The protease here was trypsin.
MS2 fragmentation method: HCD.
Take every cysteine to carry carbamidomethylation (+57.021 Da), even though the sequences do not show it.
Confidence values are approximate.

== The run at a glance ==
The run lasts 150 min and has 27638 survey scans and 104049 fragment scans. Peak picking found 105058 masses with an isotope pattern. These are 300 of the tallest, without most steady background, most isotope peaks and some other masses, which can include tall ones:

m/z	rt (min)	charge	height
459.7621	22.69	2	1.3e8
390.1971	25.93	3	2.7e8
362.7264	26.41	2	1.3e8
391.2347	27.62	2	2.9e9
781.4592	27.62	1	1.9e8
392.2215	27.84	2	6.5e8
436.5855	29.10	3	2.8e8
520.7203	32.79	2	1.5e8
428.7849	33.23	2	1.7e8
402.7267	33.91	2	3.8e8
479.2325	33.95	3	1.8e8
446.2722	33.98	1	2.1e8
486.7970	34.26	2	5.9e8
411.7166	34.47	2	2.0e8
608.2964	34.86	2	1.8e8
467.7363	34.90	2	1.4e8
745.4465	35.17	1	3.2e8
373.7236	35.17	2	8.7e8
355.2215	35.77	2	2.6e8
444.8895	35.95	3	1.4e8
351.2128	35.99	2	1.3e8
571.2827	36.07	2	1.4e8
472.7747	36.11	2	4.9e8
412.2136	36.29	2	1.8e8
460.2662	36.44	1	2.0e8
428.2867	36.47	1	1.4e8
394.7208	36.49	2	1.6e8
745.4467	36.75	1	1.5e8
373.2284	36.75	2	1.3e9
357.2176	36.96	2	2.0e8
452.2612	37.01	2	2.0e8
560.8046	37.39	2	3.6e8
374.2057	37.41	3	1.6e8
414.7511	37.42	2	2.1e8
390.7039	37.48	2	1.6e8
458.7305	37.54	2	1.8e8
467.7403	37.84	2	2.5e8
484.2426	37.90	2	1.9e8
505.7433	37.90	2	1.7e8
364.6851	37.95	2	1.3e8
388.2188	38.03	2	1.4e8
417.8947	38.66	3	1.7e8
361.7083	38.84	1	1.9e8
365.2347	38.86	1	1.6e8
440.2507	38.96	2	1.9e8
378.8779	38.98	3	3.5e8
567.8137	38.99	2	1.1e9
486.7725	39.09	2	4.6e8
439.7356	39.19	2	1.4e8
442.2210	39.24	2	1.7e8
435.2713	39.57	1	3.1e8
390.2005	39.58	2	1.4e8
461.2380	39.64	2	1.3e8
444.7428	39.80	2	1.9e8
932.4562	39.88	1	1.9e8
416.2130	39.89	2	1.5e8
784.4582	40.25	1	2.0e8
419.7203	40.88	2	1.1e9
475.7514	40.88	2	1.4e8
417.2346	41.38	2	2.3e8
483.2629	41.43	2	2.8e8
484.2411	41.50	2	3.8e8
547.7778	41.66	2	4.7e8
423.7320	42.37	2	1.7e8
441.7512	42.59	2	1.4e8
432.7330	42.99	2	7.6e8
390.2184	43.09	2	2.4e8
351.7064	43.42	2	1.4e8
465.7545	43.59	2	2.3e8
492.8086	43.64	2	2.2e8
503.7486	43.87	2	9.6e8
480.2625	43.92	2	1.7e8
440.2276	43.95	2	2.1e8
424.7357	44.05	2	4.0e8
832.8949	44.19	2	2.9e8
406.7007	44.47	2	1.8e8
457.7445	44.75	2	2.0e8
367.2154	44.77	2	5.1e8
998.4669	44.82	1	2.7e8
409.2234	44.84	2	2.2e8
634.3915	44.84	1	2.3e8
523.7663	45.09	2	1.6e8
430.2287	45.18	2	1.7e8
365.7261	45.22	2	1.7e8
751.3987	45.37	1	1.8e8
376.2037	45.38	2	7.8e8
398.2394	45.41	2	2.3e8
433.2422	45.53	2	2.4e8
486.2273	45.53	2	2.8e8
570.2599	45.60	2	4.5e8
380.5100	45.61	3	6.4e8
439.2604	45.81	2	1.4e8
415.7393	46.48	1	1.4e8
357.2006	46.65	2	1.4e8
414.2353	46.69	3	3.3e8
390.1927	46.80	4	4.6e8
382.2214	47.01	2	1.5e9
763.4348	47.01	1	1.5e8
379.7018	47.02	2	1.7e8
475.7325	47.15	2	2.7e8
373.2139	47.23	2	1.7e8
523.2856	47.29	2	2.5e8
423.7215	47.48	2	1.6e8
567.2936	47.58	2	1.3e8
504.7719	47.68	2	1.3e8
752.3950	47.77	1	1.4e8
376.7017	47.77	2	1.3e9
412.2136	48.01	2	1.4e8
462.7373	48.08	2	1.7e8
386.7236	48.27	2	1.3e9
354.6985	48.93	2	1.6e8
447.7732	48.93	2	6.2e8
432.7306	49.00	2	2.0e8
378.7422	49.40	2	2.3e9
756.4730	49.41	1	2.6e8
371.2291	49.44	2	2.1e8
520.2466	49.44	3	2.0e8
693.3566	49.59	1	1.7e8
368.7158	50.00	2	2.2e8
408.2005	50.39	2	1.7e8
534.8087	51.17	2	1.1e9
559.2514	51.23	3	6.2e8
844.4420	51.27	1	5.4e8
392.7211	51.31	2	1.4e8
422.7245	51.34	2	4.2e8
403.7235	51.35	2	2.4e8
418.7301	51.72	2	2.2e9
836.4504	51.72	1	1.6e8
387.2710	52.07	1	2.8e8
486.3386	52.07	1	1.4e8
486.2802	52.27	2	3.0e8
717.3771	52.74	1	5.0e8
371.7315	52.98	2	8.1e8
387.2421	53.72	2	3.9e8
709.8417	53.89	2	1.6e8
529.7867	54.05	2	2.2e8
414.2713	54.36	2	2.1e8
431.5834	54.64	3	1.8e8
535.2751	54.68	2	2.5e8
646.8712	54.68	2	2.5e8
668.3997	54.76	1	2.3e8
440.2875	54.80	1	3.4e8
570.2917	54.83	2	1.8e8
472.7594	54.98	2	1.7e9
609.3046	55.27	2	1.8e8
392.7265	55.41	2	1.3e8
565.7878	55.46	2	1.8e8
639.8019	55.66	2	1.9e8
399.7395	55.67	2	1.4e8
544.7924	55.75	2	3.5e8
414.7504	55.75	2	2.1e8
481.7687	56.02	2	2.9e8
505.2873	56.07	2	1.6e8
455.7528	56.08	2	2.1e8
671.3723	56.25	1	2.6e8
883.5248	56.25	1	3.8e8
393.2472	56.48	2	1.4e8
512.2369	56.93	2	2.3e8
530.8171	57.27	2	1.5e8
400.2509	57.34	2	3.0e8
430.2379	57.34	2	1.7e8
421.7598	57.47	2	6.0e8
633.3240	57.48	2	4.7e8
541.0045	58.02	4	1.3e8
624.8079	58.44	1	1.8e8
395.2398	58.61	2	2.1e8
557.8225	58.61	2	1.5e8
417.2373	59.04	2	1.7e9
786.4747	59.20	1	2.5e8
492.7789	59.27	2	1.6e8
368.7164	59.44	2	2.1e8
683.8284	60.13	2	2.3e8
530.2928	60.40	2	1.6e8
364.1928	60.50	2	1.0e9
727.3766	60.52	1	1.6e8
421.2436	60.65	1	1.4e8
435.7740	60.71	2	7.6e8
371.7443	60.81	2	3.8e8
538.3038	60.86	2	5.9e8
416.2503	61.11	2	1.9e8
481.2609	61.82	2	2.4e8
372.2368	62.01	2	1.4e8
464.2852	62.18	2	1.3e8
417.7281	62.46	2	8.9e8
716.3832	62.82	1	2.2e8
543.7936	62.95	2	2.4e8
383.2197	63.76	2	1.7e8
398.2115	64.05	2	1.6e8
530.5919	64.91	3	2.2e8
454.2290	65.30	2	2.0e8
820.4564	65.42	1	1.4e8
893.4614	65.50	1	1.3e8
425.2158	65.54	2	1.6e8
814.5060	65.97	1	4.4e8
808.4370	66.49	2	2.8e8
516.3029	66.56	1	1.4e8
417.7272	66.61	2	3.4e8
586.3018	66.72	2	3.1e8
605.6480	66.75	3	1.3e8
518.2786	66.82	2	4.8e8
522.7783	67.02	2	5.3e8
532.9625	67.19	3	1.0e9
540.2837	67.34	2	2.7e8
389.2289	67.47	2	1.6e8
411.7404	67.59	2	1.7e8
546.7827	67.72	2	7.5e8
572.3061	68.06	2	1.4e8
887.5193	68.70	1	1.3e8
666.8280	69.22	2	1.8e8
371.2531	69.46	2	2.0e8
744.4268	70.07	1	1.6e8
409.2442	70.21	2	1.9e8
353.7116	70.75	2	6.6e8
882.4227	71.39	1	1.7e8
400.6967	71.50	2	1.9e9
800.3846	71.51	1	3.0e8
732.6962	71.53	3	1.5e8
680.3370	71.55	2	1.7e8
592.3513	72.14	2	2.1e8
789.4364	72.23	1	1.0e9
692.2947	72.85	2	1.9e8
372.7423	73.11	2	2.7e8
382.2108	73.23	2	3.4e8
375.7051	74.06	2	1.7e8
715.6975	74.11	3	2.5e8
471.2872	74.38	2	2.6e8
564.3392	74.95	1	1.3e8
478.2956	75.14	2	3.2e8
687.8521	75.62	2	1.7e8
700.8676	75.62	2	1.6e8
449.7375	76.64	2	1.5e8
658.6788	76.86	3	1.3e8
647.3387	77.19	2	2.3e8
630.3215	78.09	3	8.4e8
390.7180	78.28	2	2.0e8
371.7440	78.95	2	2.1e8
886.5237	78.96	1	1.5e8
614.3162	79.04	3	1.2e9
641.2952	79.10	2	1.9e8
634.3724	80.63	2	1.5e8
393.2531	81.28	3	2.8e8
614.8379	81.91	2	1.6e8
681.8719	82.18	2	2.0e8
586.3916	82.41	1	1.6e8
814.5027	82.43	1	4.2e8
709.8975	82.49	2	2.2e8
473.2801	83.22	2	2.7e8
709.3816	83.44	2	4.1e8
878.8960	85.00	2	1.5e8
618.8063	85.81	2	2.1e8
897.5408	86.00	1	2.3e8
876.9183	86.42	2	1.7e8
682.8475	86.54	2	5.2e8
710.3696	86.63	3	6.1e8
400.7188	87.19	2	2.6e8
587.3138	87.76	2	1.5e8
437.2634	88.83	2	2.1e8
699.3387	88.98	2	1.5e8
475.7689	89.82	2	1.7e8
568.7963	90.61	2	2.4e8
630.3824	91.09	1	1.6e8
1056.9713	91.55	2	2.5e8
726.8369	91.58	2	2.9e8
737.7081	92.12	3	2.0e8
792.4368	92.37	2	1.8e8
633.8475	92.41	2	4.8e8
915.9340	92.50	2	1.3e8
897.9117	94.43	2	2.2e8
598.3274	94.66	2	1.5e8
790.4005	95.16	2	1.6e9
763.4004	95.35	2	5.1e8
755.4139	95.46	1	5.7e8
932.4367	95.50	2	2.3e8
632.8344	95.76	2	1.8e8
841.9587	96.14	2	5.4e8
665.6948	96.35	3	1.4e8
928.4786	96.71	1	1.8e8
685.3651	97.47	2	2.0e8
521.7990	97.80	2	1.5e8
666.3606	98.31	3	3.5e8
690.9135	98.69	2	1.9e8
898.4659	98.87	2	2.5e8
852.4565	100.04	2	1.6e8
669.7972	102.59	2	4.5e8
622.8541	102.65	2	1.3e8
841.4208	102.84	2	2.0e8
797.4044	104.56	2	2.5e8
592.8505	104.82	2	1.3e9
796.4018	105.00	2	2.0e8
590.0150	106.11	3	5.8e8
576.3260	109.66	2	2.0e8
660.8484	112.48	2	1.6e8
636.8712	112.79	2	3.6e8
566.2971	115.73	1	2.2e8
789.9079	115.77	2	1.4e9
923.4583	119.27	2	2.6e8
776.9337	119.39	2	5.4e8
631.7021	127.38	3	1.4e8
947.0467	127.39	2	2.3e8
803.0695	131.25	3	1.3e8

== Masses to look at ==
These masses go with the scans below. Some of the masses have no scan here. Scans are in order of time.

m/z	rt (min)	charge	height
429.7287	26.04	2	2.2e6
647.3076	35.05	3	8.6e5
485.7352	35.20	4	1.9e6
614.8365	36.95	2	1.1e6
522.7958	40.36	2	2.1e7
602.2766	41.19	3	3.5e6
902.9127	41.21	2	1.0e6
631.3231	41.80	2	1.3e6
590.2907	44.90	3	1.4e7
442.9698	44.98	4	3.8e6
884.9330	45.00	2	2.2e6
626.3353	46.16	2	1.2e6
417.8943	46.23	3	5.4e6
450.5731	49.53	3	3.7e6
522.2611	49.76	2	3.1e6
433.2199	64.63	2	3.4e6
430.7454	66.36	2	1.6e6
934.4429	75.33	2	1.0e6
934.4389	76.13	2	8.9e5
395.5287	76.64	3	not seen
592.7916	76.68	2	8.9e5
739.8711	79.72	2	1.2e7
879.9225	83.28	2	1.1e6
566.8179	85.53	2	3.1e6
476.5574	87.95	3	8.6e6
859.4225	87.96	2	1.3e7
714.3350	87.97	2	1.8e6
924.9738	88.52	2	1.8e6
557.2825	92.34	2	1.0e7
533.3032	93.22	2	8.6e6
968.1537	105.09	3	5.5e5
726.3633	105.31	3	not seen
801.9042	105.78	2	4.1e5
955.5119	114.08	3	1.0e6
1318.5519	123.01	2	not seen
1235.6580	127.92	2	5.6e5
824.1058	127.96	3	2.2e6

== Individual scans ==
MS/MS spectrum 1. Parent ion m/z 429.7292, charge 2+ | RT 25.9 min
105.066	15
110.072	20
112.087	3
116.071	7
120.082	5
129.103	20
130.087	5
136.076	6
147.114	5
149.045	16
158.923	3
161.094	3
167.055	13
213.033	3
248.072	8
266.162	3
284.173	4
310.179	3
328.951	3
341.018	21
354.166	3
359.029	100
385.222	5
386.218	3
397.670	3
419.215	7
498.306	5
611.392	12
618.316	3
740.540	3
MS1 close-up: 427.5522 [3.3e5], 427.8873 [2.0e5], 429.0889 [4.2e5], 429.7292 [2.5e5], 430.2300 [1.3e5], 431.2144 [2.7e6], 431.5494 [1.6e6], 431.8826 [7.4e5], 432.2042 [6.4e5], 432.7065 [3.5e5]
Ion assignments:
ion	m/z
y1 +K	147.114
y2 +H	284.173
y3 +T	385.222
y4 +L	498.306
y5 +L	611.392
y6++ +C	386.218
b2 +SC	248.072
y1-H2O	129.103
y1-NH3	130.087
y2-H2O	266.162
imm(H)	110.072
Possible peptides:
* SCLLTHK - 99%

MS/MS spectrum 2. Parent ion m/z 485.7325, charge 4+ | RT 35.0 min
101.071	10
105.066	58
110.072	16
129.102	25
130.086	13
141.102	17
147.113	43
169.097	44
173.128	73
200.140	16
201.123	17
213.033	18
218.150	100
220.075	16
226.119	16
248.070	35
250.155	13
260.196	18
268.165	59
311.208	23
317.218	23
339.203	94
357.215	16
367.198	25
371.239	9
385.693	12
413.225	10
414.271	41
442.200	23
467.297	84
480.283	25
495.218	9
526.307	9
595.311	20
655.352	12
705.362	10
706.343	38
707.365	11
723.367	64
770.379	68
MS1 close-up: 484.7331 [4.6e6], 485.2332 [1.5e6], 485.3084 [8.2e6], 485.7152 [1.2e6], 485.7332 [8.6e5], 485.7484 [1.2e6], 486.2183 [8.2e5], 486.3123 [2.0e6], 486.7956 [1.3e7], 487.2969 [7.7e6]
Ion assignments:
ion	m/z
y9++	495.218
y13++	707.365
imm(H)	110.072
Possible peptides:
* NTSHSITPIHDESTSASR - 60%

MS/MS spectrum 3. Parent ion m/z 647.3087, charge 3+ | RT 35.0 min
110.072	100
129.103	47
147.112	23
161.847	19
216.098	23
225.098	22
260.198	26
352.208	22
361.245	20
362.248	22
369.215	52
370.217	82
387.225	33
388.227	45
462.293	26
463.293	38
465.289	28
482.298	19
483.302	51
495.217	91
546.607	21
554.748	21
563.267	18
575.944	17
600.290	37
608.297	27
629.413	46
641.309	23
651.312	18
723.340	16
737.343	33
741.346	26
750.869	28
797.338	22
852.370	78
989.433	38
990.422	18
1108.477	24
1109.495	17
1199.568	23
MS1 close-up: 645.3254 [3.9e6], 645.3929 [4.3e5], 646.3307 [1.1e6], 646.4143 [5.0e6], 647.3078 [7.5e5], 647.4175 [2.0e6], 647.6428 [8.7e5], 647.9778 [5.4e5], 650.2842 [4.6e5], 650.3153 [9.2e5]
Ion assignments:
ion	m/z
y6	608.297
y7 +E	737.343
y8 +D	852.370
y9 +H	989.433
y9++	495.217
y11 +PI	1199.568
y11++	600.290
y14++ +SIT	750.869
b2 +NT	216.098
b7	741.346
b7-H2O	723.340
parent-H2O+++	641.309
internal-SH	225.098
imm(H)	110.072
Possible peptides:
* NTSHSITPIHDESTSASR - 90%

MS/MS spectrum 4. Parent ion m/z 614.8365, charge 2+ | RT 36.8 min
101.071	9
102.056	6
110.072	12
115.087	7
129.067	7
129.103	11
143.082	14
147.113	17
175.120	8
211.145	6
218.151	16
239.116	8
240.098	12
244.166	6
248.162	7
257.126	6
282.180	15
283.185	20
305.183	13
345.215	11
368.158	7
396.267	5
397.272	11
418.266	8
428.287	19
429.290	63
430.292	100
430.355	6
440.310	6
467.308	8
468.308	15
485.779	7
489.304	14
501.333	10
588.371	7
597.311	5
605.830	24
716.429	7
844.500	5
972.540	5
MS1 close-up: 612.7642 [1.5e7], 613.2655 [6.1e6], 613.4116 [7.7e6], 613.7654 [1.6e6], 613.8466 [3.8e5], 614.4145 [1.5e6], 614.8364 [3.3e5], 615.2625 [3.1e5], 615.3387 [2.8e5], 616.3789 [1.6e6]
Ion assignments:
ion	m/z
y1 +K	147.113
y2 +T	248.162
y3 +G	305.183
y4 +L	418.266
y5 +A	489.304
y6 +V	588.371
y7 +Q	716.429
y8 +Q	844.500
y9 +Q	972.540
b2 +QQ	257.126
y1-H2O	129.103
b2-H2O	239.116
b2-NH3	240.098
b3-NH3	368.158
a1	101.071
parent-H2O++	605.830
Possible peptides:
* QQQQQVALGTK - 99%

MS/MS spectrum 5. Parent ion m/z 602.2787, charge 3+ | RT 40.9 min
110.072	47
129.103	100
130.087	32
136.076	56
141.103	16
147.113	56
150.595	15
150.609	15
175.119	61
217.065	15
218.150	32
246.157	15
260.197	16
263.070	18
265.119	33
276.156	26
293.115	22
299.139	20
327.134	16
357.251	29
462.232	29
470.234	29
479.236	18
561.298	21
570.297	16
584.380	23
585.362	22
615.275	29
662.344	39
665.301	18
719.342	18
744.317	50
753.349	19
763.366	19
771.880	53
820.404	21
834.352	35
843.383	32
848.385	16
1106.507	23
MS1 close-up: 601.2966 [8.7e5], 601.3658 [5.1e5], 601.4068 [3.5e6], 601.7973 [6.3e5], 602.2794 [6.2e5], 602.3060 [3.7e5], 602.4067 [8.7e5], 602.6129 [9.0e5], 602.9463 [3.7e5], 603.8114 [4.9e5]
Ion assignments:
ion	m/z
y1 +K	147.113
y2 +A	218.150
y7	834.352
b5	615.275
b6 +E	744.317
b7 +V	843.383
b11++	665.301
y1-H2O	129.103
y1-NH3	130.087
b5-H2O++	299.139
Possible peptides:
* DRVEDEVKDQDEEAK - 99%

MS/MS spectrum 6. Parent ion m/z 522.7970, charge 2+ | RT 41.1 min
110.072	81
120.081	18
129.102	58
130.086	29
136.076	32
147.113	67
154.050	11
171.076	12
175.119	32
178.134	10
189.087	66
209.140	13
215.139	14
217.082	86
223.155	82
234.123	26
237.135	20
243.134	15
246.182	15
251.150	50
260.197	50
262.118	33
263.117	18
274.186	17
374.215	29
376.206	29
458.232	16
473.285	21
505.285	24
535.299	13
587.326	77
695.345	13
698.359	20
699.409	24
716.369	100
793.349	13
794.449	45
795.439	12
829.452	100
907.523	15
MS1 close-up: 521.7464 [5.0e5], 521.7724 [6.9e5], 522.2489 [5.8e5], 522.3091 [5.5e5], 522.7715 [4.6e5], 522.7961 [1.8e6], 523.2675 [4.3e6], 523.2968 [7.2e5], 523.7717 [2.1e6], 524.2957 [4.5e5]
Ion assignments:
ion	m/z
y1 +K	147.113
y2 +V	246.182
y8	794.449
y9 +I	907.523
b2 +HI	251.150
b6	535.299
b7 +Y	698.359
y1-H2O	129.102
y1-NH3	130.086
a2	223.155
imm(H)	110.072
imm(Y)	136.076
Possible peptides:
* HIAGGVYTVK - 99%

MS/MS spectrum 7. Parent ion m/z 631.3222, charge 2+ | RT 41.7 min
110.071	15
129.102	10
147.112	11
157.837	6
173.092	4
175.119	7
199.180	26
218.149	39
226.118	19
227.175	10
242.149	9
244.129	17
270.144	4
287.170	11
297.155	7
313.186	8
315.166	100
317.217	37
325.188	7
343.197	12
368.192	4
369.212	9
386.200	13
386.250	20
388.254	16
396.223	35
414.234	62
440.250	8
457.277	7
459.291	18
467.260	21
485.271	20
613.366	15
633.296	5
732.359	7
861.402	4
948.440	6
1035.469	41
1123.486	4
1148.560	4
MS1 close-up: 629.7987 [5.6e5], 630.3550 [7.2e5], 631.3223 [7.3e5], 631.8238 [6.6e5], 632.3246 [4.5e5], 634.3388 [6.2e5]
Ion assignments:
ion	m/z
y1 +R	175.119
y5	633.296
y6 +V	732.359
y7 +E	861.402
y8 +S	948.440
y9 +S	1035.469
y10 +I	1148.560
b2 +II	227.175
a2	199.180
Possible peptides:
* IISSEVQESNR - 99%

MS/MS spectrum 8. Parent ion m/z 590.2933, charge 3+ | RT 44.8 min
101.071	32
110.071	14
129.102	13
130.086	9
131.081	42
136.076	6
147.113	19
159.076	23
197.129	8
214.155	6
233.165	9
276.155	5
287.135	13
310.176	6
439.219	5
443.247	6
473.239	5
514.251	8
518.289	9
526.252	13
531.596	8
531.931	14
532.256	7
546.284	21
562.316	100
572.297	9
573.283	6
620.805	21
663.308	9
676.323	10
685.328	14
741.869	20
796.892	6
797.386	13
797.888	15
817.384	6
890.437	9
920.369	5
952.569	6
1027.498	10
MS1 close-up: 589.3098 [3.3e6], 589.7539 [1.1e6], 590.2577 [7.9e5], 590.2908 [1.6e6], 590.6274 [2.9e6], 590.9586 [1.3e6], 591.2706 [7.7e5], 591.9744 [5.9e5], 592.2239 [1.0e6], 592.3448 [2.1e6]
Ion assignments:
ion	m/z
y1 +K	147.113
y2 +E	276.155
y3 +Y	439.219
y4 +S	526.252
y5 +H	663.308
y7 +NL	890.437
y8 +H	1027.498
y8++	514.251
y11++ +GGV	620.805
y12++ +E	685.328
y13++ +L	741.869
b2 +SA	159.076
b3 +Q	287.135
y1-H2O	129.102
y1-NH3	130.086
y12-H2O++	676.323
y14-H2O++	796.892
y14-NH3++	797.386
a2	131.081
imm(Q)	101.071
imm(H)	110.071
imm(Y)	136.076
y14-NH3++ isotope	797.888
Possible peptides:
* SAQLEGGVHNLHSYEK - 99%

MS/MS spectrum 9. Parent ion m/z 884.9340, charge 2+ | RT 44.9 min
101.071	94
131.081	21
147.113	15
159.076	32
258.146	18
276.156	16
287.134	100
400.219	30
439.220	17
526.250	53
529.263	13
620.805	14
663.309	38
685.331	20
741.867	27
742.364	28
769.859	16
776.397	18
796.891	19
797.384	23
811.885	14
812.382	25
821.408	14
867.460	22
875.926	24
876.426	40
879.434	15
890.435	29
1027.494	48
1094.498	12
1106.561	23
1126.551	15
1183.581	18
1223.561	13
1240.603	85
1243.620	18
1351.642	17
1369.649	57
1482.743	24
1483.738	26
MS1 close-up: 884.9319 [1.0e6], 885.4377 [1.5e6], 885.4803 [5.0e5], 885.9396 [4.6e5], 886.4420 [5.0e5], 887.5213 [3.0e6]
The same neutral mass as scan 8, at another charge and at about the same time. The peaks in common include that scan's y3, y4, y5, y7, y8, y11++, y12++ and y13++.
Ion assignments:
ion	m/z
y1 +K	147.113
y2 +E	276.156
y3 +Y	439.220
y4 +S	526.250
y5 +H	663.309
y6 +L	776.397
y7 +N	890.435
y8 +H	1027.494
y9 +V	1126.551
y10 +G	1183.581
y11 +G	1240.603
y11++	620.805
y12 +E	1369.649
y12++	685.331
y13 +L	1482.743
y13++	741.867
b2 +SA	159.076
b3 +Q	287.134
b4 +L	400.219
b5 +E	529.263
b8 +GGV	742.364
b9 +H	879.434
b11 +NL	1106.561
b12 +H	1243.620
b15++ +SYE	811.885
y2-H2O	258.146
y12-H2O	1351.642
y14-H2O++	796.891
y14-NH3++	797.384
a2	131.081
parent-H2O++	875.926
parent-NH3++	876.426
imm(Q)	101.071
b15++ isotope	812.382
y13 isotope	1483.738
Possible peptides:
* SAQLEGGVHNLHSYEK - 99%

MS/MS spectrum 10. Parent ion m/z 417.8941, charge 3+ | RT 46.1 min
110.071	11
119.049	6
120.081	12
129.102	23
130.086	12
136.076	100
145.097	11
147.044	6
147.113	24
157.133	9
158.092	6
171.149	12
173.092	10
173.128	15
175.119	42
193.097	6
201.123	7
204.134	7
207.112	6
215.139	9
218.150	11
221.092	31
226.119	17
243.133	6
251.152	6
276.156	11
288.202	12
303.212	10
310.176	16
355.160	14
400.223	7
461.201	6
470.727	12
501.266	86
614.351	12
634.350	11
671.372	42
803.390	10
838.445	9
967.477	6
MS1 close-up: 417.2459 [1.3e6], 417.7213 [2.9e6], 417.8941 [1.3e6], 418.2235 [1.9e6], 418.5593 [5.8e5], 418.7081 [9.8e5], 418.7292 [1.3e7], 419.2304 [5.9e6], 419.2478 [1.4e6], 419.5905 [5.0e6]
Ion assignments:
ion	m/z
y1 +K	147.113
y2 +G	204.134
y8	803.390
y9++ +H	470.727
y1-H2O	129.102
y1-NH3	130.086
a2	171.149
imm(H)	110.071
Possible peptides:
* VVIHAGQDDLGK - 90%

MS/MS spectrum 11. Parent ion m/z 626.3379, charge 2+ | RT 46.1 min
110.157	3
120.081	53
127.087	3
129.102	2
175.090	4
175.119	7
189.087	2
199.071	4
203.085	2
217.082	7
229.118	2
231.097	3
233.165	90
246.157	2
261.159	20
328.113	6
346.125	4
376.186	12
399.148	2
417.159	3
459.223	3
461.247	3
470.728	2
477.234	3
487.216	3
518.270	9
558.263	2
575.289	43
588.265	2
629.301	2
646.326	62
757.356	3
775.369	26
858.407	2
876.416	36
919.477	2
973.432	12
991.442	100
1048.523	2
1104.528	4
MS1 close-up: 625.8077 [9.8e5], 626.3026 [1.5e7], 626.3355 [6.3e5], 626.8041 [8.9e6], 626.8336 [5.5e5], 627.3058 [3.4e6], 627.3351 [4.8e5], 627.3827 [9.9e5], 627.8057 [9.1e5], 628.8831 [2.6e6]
Ion assignments:
ion	m/z
y9++	470.728
b10	1048.523
y1-H2O	129.102
y10-H2O++	518.270
b9-H2O++	459.223
Possible peptides:
* VVIHAGQDDLGK - 35%
* EFSLKRMPSR isolated at M+1 - 10%

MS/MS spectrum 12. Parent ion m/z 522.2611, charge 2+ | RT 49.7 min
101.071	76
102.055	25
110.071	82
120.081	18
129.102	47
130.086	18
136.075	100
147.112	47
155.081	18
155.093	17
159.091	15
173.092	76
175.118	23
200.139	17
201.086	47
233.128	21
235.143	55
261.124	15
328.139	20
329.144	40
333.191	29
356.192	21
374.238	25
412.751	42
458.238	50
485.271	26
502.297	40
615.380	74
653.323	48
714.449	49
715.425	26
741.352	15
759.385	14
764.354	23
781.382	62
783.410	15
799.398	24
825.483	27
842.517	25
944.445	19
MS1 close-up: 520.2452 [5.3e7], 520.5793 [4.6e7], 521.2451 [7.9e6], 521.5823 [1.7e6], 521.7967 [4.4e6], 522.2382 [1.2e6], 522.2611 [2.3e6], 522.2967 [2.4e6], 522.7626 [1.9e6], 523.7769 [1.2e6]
Ion assignments:
ion	m/z
y1 +R	175.118
y5	653.323
y6 +Q	781.382
y7 +Y	944.445
y6-NH3	764.354
a2	235.143
imm(Q)	101.071
imm(E)	102.055
imm(F)	120.081
imm(Y)	136.075
Possible peptides:
* VYQTTFER - 99%

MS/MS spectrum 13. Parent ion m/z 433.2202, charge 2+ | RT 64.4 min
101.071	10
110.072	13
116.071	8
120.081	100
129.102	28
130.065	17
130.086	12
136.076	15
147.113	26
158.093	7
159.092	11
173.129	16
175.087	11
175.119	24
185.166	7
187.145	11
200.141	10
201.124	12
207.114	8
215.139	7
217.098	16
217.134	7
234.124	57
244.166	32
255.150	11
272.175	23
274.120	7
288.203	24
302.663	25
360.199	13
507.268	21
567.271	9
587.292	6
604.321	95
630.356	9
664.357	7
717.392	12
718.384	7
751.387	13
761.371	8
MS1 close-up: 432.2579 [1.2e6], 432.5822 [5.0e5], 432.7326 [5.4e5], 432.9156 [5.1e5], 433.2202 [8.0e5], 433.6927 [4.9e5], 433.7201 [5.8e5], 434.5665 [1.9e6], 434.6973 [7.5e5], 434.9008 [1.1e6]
Ion assignments:
ion	m/z
y1 +R	175.119
y3 +QG	360.199
y4 +F	507.268
y5 +P	604.321
y5++	302.663
y6 +F	751.387
y1-NH3	158.093
y5-NH3	587.292
a2	234.124
imm(Q)	101.071
imm(F)	120.081
Possible peptides:
* NFPFQGR - 99%

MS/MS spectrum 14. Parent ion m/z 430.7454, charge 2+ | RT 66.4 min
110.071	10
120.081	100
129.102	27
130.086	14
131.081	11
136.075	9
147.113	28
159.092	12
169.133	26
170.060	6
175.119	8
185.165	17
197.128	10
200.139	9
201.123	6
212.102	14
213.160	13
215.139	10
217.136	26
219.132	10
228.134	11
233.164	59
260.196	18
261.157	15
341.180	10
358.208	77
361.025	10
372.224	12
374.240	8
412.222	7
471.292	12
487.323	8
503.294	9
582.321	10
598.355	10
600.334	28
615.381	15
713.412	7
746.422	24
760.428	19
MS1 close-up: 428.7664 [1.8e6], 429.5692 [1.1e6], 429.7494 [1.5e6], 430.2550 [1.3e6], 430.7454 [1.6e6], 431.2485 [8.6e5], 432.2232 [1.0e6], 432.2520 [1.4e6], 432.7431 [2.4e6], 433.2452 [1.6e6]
Ion assignments:
ion	m/z
y1 +K	147.113
y3 +PN	358.208
y4 +L	471.292
y6 +IE	713.412
b2 +FI	261.157
b4 +EL	503.294
b5 +P	600.334
y1-H2O	129.102
y1-NH3	130.086
y3-NH3	341.180
b5-H2O	582.321
a2	233.164
internal-PN	212.102
imm(F)	120.081
Possible peptides:
* FIELPNK - 99%

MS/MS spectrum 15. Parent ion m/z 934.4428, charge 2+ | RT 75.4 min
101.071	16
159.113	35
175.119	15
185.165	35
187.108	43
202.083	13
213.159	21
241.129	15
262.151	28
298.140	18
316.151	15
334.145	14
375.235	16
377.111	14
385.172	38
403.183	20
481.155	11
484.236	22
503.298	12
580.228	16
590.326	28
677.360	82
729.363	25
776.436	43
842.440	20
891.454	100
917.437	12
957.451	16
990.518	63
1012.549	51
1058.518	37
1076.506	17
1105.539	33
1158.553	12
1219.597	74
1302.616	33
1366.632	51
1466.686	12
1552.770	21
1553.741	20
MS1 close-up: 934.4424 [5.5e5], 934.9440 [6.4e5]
Ion assignments:
ion	m/z
y1 +R	175.119
y2 +S	262.151
y3 +L	375.235
y4 +Q	503.298
y5 +S	590.326
y6 +S	677.360
y7 +V	776.436
y8 +D	891.454
y9 +V	990.518
y10 +D	1105.539
y11 +N	1219.597
y12 +M[Oxidation]	1366.632
b2 +SV	187.108
b3 +E	316.151
b4 +S	403.183
b3-H2O	298.140
b4-H2O	385.172
b5-H2O	484.236
a2	159.113
internal-SVM[Oxidation]	334.145
internal-M[Oxidation]ND	377.111
imm(Q)	101.071
Possible peptides:
* SVESVM[Oxidation]NDVDVSSQLSR - 99%

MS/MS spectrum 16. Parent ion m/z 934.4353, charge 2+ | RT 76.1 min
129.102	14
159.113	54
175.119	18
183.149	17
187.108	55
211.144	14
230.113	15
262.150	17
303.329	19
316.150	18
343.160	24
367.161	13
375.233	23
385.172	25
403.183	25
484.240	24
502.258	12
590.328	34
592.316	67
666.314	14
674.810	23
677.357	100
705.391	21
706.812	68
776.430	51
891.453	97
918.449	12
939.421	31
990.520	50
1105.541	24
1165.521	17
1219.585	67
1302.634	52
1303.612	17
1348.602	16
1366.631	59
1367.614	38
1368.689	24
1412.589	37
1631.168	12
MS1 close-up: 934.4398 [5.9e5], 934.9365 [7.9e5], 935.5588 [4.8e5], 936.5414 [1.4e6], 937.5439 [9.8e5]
Same precursor as scan 15. Shared peaks include that scan's y5, y6, y7, y8, y9, y10, y11 and y12.
Ion assignments:
ion	m/z
y1 +R	175.119
y2 +S	262.150
y3 +L	375.233
y5 +SQ	590.328
y6 +S	677.357
y7 +V	776.430
y8 +D	891.453
y9 +V	990.520
y10 +D	1105.541
y11 +N	1219.585
y12 +M[Oxidation]	1366.631
b2 +SV	187.108
b3 +E	316.150
b4 +S	403.183
b5 +V	502.258
y12-CH4SO	1302.634
y12-H2O	1348.602
y12-H2O++	674.810
b4-H2O	385.172
b5-H2O	484.240
a2	159.113
Possible peptides:
* SVESVM[Oxidation]NDVDVSSQLSR - 99%

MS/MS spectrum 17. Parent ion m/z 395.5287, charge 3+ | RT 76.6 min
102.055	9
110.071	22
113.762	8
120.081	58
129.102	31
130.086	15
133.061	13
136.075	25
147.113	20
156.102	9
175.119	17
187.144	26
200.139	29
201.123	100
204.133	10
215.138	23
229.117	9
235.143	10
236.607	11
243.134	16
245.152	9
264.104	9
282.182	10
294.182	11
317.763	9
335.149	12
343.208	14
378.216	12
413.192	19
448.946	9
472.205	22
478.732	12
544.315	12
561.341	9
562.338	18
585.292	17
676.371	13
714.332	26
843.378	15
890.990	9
Ion assignments:
ion	m/z
y1 +R	175.119
y2 +C	335.149
y3 +H	472.205
y3++	236.607
y4 +L	585.292
y5 +E	714.332
y6 +E	843.378
y7++ +L	478.732
b2 +DI	229.117
y6-H2O++	413.192
a2	201.123
imm(E)	102.055
imm(H)	110.071
Possible peptides:
* DILEELHCR - 99%

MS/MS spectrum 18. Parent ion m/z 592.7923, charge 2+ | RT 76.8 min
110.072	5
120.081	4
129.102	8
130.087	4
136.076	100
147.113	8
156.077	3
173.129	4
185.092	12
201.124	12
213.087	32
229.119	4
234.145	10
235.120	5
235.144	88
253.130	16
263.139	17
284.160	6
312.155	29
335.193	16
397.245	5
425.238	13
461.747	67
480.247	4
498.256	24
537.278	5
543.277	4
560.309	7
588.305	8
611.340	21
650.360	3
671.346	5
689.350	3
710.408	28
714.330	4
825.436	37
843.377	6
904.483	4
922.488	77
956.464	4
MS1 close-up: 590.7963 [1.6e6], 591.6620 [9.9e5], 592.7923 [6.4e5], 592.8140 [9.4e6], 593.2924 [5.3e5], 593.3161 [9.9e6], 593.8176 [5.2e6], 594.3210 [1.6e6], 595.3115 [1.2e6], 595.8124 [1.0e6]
The same neutral mass as scan 17, in a different charge state and at about the same time. Shared peaks include scan 17's b2, y5 and y6.
Ion assignments:
ion	m/z
y5	714.330
y6 +E	843.377
y7 +L	956.464
b2 +DI	229.119
a2	201.124
imm(H)	110.072
Possible peptides:
* DILEELHCR - 90%

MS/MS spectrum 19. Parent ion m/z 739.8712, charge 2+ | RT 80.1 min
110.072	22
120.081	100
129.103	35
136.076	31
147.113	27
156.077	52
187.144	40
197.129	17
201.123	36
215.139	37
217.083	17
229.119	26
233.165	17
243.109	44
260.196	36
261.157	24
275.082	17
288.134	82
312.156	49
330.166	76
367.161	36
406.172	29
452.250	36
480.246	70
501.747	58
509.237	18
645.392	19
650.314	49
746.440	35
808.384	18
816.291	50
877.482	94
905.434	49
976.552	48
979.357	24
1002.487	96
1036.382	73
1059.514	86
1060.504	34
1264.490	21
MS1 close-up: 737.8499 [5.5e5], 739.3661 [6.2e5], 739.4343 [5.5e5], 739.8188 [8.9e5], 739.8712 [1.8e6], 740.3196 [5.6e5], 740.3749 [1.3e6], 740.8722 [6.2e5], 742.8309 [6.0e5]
Ion assignments:
ion	m/z
y1 +K	147.113
y2 +L	260.196
y6	645.392
y7 +T	746.440
y8 +M	877.482
y9 +V	976.552
b2 +LD	229.119
y1-H2O	129.103
a2	201.123
Possible peptides:
* LDNCVMTSQGILK - 99%

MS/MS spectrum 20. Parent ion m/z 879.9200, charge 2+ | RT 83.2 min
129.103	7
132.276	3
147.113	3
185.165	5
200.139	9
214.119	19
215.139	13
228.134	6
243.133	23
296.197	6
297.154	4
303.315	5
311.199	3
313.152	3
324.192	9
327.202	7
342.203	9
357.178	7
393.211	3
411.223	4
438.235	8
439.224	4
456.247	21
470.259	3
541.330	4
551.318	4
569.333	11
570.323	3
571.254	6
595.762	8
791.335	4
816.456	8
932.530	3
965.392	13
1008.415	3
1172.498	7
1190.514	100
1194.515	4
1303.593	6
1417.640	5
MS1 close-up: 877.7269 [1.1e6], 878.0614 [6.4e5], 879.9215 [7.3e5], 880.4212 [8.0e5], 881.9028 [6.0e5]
Ion assignments:
ion	m/z
y1 +K	147.113
y3 +YT	411.223
y4 +C	571.254
y6 +GY	791.335
y8 +SS	965.392
y10 +PQ	1190.514
y10++	595.762
y11 +I	1303.593
y12 +N	1417.640
b2 +EL	243.133
b3 +V	342.203
b4 +N	456.247
b5 +I	569.333
y1-H2O	129.103
y3-H2O	393.211
y10-H2O	1172.498
b3-H2O	324.192
b4-H2O	438.235
b4-NH3	439.224
b5-H2O	551.318
a2	215.139
a5	541.330
internal-NI-CO	200.139
internal-VN	214.119
internal-NI	228.134
internal-PQS	313.152
internal-LVN	327.202
Possible peptides:
* ELVNIPQSSGYCYTK - 99%

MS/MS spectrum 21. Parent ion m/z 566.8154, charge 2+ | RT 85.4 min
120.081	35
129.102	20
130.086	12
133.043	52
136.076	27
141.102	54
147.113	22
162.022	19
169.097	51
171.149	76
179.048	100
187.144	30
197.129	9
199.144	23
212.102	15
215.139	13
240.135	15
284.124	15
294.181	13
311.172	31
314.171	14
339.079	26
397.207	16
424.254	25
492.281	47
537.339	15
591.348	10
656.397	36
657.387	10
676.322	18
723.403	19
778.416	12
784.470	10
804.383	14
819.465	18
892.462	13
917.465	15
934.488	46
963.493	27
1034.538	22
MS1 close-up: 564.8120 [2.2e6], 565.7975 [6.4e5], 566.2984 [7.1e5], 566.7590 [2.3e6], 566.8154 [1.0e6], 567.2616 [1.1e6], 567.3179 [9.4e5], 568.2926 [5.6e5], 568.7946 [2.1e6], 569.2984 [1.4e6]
Ion assignments:
ion	m/z
y1 +K	147.113
y6	656.397
y7 +Y	819.465
y8 +D	934.488
b2 +VV	199.144
b3 +D	314.171
y1-H2O	129.102
y1-NH3	130.086
y8-NH3	917.465
a2	171.149
internal-PAD	284.124
internal-PADL	397.207
imm(Y)	136.076
Possible peptides:
* VVDYPADLIK - 90%

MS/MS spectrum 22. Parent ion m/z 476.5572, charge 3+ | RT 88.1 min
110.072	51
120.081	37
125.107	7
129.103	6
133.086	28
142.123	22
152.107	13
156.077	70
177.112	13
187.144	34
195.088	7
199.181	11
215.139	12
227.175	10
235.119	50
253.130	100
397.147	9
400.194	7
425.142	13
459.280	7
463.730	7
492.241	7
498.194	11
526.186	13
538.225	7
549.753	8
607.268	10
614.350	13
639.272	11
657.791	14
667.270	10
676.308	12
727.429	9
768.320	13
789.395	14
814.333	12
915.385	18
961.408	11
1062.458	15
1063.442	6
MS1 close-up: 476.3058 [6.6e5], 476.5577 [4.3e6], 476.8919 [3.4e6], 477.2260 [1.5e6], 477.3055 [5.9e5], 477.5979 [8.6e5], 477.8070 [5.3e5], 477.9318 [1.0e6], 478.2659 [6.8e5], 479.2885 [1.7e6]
Ion assignments:
ion	m/z
y1 +H	156.077
y2 +P	253.130
y3 +F	400.194
y5 +EF	676.308
y6 +L	789.395
y7++ +H	463.730
y8++ +G	492.241
y9++ +D	549.753
y10++ +D	607.268
y11++ +T	657.791
b2 +LT	215.139
b6	639.272
y2-H2O	235.119
a2	187.144
internal-GH	195.088
internal-DDGH	425.142
imm(H)	110.072
imm(F)	120.081
Possible peptides:
* LTDDGHLEFFPH - 99%

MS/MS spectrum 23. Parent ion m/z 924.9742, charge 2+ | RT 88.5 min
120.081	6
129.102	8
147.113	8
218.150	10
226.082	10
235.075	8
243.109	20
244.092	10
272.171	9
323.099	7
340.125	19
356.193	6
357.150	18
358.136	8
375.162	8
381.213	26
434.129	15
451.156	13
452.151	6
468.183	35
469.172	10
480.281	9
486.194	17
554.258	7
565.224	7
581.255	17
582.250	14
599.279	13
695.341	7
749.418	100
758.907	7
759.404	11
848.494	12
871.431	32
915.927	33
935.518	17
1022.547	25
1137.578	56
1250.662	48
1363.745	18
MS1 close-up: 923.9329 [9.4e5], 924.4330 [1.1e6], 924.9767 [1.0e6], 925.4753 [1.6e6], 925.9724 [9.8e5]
Ion assignments:
ion	m/z
y1 +K	147.113
y2 +A	218.150
y3 +Y	381.213
y4 +V	480.281
y7 +PAT	749.418
y8 +V	848.494
y9 +S	935.518
y10 +S	1022.547
y11 +D	1137.578
y12 +L	1250.662
y13 +L	1363.745
b2 +EN	244.092
b3 +N	358.136
b4 +Q	486.194
b5 +L	599.279
y1-H2O	129.102
b2-H2O	226.082
b3-H2O	340.125
b4-H2O	468.183
b4-NH3	469.172
b5-NH3	582.250
b6-NH3	695.341
internal-NQ	243.109
internal-NQL	356.193
internal-NNQ	357.150
Possible peptides:
* ENNQLLDSSVPATVYAK - 99%

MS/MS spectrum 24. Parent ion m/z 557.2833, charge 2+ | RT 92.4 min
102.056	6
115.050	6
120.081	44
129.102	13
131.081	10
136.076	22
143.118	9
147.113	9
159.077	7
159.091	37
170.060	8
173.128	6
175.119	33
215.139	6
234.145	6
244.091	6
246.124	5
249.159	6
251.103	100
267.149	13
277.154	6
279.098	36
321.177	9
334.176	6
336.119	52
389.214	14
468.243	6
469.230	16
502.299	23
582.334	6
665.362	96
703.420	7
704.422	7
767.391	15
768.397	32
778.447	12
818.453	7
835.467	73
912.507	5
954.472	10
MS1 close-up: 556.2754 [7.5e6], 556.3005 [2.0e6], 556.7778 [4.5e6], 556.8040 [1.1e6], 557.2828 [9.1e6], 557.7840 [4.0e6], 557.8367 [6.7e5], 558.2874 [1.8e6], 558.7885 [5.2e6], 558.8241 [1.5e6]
Ion assignments:
ion	m/z
y1 +R	175.119
y3 +VD	389.214
y4 +I	502.299
y5 +Y	665.362
y6 +I	778.447
y7 +G	835.467
b2 +DY	279.098
b3 +G	336.119
a2	251.103
internal-IY-CO	249.159
internal-IY	277.154
internal-YGI	334.176
imm(Y)	136.076
Possible peptides:
* DYGIYIVDR - 99%

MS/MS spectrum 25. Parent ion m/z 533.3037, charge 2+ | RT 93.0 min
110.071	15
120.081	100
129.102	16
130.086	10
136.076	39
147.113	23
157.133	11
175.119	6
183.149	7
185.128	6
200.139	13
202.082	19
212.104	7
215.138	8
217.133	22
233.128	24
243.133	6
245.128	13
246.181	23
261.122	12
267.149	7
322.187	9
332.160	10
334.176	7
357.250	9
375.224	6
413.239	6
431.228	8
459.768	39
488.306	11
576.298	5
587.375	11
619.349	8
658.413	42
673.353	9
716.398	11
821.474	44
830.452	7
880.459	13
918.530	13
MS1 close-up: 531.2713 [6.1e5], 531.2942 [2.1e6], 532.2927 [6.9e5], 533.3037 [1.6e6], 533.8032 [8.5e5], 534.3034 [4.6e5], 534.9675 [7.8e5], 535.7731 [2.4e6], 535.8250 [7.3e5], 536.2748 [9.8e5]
Ion assignments:
ion	m/z
y1 +K	147.113
y2 +V	246.181
y3 +E	375.224
y4 +L	488.306
y5 +V	587.375
y6 +A	658.413
y7 +Y	821.474
y8 +P	918.530
y8++	459.768
b2 +FP	245.128
y1-H2O	129.102
y1-NH3	130.086
a2	217.133
internal-LE-CO	215.138
internal-PY-CO	233.128
internal-LE	243.133
internal-PY	261.122
internal-PYA	332.160
internal-YAV	334.176
internal-AVLE	413.239
internal-PYAV	431.228
internal-PYAVLE	673.353
imm(F)	120.081
imm(Y)	136.076
Possible peptides:
* FPYAVLEVK - 99%

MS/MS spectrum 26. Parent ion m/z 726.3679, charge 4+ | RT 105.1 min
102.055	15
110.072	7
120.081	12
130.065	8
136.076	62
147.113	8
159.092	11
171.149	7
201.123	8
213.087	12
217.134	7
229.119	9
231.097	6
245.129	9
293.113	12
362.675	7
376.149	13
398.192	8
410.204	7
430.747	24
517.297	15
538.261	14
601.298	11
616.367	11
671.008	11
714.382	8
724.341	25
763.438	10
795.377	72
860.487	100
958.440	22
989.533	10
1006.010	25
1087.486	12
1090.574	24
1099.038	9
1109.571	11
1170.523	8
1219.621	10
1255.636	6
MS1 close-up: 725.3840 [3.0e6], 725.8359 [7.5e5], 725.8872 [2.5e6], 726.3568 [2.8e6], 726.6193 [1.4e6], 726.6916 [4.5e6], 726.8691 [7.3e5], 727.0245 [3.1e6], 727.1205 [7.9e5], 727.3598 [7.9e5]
Ion assignments: no assignments
Possible peptides: no confident match

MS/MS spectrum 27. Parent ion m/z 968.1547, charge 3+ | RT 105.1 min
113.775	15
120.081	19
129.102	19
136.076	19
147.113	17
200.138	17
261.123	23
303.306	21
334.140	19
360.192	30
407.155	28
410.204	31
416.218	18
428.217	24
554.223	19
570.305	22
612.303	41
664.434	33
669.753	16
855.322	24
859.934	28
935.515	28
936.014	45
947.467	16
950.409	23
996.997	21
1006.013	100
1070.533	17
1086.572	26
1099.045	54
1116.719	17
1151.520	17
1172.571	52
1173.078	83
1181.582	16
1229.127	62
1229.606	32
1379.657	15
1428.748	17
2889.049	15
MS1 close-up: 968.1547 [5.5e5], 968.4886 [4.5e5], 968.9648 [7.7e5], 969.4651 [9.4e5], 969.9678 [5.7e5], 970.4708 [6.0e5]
Ion assignments:
ion	m/z
y1 +K	147.113
y5	570.305
y12	1428.748
y18++	1006.013
y19++ +E	1070.533
y20++ +G	1099.045
y21++ +F	1172.571
y22++ +L	1229.127
y1-H2O	129.102
y4-NH3	416.218
y18-H2O++	996.997
b5-H2O	428.217
internal-FGE	334.140
imm(F)	120.081
y21++ isotope	1173.078
Possible peptides:
* STGSILFGEPATNAQHSFFQLVHQGTK - 90%

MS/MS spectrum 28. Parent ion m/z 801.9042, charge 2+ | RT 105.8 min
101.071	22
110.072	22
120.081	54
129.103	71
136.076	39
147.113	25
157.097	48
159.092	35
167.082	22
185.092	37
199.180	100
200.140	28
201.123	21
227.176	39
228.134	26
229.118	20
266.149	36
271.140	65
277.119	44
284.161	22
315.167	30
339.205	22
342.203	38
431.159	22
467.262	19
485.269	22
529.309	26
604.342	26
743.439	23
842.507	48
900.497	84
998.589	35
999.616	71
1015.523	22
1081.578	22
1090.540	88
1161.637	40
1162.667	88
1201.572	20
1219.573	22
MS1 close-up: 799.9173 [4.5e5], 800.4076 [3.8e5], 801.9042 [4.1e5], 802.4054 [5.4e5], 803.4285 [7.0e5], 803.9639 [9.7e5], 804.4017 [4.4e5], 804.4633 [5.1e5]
Ion assignments:
ion	m/z
y1 +K	147.113
y9	1090.540
b2 +GV	157.097
b3 +N	271.140
y10-H2O	1201.572
a2	129.103
imm(F)	120.081
Possible peptides:
* GVNIEPFNIDDEIK - 90%

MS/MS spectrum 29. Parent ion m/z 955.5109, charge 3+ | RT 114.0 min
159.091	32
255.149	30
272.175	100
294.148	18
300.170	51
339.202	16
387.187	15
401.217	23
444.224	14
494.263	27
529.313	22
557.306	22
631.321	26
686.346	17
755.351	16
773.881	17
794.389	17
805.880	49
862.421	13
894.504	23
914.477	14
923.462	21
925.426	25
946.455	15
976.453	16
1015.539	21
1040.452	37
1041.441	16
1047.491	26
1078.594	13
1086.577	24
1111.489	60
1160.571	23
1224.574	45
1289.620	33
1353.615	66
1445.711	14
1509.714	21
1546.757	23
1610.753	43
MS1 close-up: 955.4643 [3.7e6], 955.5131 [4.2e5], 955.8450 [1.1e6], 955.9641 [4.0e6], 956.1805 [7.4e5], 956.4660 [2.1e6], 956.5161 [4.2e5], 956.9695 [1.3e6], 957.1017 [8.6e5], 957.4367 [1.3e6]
Ion assignments:
ion	m/z
y10	1015.539
y11 +A	1086.577
b8	894.504
b10 +PS	1078.594
Possible peptides:
* VPQINITQPSPIQTNFATSDNPAAVIK - 60%

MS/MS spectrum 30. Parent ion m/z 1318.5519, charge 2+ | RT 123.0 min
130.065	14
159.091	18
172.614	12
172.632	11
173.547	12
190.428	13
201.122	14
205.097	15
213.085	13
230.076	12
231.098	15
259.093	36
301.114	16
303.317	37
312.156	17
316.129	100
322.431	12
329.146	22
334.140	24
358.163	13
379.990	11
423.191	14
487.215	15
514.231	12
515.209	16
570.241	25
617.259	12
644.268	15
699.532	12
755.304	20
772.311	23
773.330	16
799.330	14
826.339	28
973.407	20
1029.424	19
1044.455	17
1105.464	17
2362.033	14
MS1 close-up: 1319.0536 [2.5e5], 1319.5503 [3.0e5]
Ion assignments:
ion	m/z
y1 +W	205.097
y2 +E	334.140
y9	1105.464
b2 +EE	259.093
b3 +V	358.163
b7	773.330
b9 +AE	973.407
b10 +A	1044.455
y2-H2O	316.129
y5-H2O	644.268
b5-H2O	570.241
a2	231.098
internal-VT	201.122
internal-DN	230.076
internal-NAD	301.114
internal-QAE	329.146
imm(W)	159.091
Possible peptides:
* EEVTEGQAEATEWAEENADNVEW - 90%

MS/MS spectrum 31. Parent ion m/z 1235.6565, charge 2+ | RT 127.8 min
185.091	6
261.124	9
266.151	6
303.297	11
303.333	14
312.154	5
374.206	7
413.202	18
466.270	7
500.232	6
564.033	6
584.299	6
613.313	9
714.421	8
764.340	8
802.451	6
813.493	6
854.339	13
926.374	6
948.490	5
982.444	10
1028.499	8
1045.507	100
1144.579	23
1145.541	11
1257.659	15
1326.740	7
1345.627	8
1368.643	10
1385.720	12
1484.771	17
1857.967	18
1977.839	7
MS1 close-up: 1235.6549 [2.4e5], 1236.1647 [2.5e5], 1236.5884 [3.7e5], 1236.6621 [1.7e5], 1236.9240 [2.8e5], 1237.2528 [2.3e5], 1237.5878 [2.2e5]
Ion assignments:
ion	m/z
y7	764.340
y10 +PAI	1045.507
y11 +V	1144.579
y12 +L	1257.659
y13 +Q	1385.720
y14 +V	1484.771
y17 +PYI	1857.967
b6	613.313
b12	1326.740
y10-NH3	1028.499
b5-H2O	466.270
internal-SP	185.091
internal-PY	261.124
internal-PYI	374.206
internal-PSVE	413.202
internal-PYIVQL	714.421
Possible peptides:
* LSPSVEPYIVQLVPAICTNAGNK - 90%

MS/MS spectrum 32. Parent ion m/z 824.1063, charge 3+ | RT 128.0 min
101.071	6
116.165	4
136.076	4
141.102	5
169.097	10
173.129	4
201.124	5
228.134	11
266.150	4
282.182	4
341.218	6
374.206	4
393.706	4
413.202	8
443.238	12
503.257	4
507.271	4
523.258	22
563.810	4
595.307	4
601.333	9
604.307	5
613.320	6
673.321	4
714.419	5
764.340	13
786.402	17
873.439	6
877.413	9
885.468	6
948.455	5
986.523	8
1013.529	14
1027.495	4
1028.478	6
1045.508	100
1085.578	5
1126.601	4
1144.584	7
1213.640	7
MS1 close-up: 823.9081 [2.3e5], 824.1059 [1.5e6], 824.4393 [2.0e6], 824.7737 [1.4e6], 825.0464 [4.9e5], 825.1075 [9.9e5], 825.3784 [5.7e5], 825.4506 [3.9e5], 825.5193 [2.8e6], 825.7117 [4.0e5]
Same neutral mass as scan 31, at another charge and at about the same time. The peaks in common include scan 31's b6, y7, y10 and y11.
Ion assignments:
ion	m/z
y5	503.257
y6 +T	604.307
y7 +C	764.340
y8 +I	877.413
y9 +A	948.455
y10 +P	1045.508
y10++	523.258
y11 +V	1144.584
b2 +LS	201.124
b6	613.320
b8 +PY	873.439
b9 +I	986.523
b10 +V	1085.578
b11 +Q	1213.640
y10-H2O	1027.495
y10-NH3	1028.478
y21-H2O++	1126.601
b6-H2O	595.307
a2	173.129
internal-PA-CO	141.102
internal-PA	169.097
internal-VQ	228.134
internal-PAI	282.182
internal-IVQ	341.218
internal-PYI	374.206
internal-PSVE	413.202
internal-PYIVQ	601.333
internal-PSVEPY	673.321
internal-PYIVQL	714.419
imm(Q)	101.071
imm(Y)	136.076
Possible peptides:
* LSPSVEPYIVQLVPAICTNAGNK - 99%

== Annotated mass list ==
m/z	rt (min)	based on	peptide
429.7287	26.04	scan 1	SCLLTHK
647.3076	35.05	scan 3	NTSHSITPIHDESTSASR
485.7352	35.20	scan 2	NTSHSITPIHDESTSASR (uncertain)
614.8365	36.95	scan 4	QQQQQVALGTK
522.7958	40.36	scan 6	HIAGGVYTVK
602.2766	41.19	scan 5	DRVEDEVKDQDEEAK
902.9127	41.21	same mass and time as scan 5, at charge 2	DRVEDEVKDQDEEAK
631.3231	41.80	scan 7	IISSEVQESNR
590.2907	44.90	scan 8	SAQLEGGVHNLHSYEK
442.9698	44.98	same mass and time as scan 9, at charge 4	SAQLEGGVHNLHSYEK
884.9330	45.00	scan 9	SAQLEGGVHNLHSYEK
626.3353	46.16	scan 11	VVIHAGQDDLGK (only a guess)
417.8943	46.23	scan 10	VVIHAGQDDLGK
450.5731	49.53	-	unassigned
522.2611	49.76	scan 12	VYQTTFER
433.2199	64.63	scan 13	NFPFQGR
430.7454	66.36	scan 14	FIELPNK
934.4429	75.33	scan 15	SVESVM[Oxidation]NDVDVSSQLSR
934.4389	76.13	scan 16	SVESVM[Oxidation]NDVDVSSQLSR
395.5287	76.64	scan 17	DILEELHCR
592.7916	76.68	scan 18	DILEELHCR
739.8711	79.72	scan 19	LDNCVMTSQGILK
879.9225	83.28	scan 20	ELVNIPQSSGYCYTK
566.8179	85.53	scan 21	VVDYPADLIK
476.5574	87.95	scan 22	LTDDGHLEFFPH
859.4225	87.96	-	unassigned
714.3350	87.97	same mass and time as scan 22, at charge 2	LTDDGHLEFFPH
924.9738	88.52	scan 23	ENNQLLDSSVPATVYAK
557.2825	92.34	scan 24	DYGIYIVDR
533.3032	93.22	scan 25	FPYAVLEVK
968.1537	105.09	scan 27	STGSILFGEPATNAQHSFFQLVHQGTK
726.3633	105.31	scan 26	unassigned
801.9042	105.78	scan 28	GVNIEPFNIDDEIK
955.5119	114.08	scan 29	VPQINITQPSPIQTNFATSDNPAAVIK (uncertain)
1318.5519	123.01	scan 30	EEVTEGQAEATEWAEENADNVEW
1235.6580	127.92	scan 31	LSPSVEPYIVQLVPAICTNAGNK
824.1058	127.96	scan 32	LSPSVEPYIVQLVPAICTNAGNK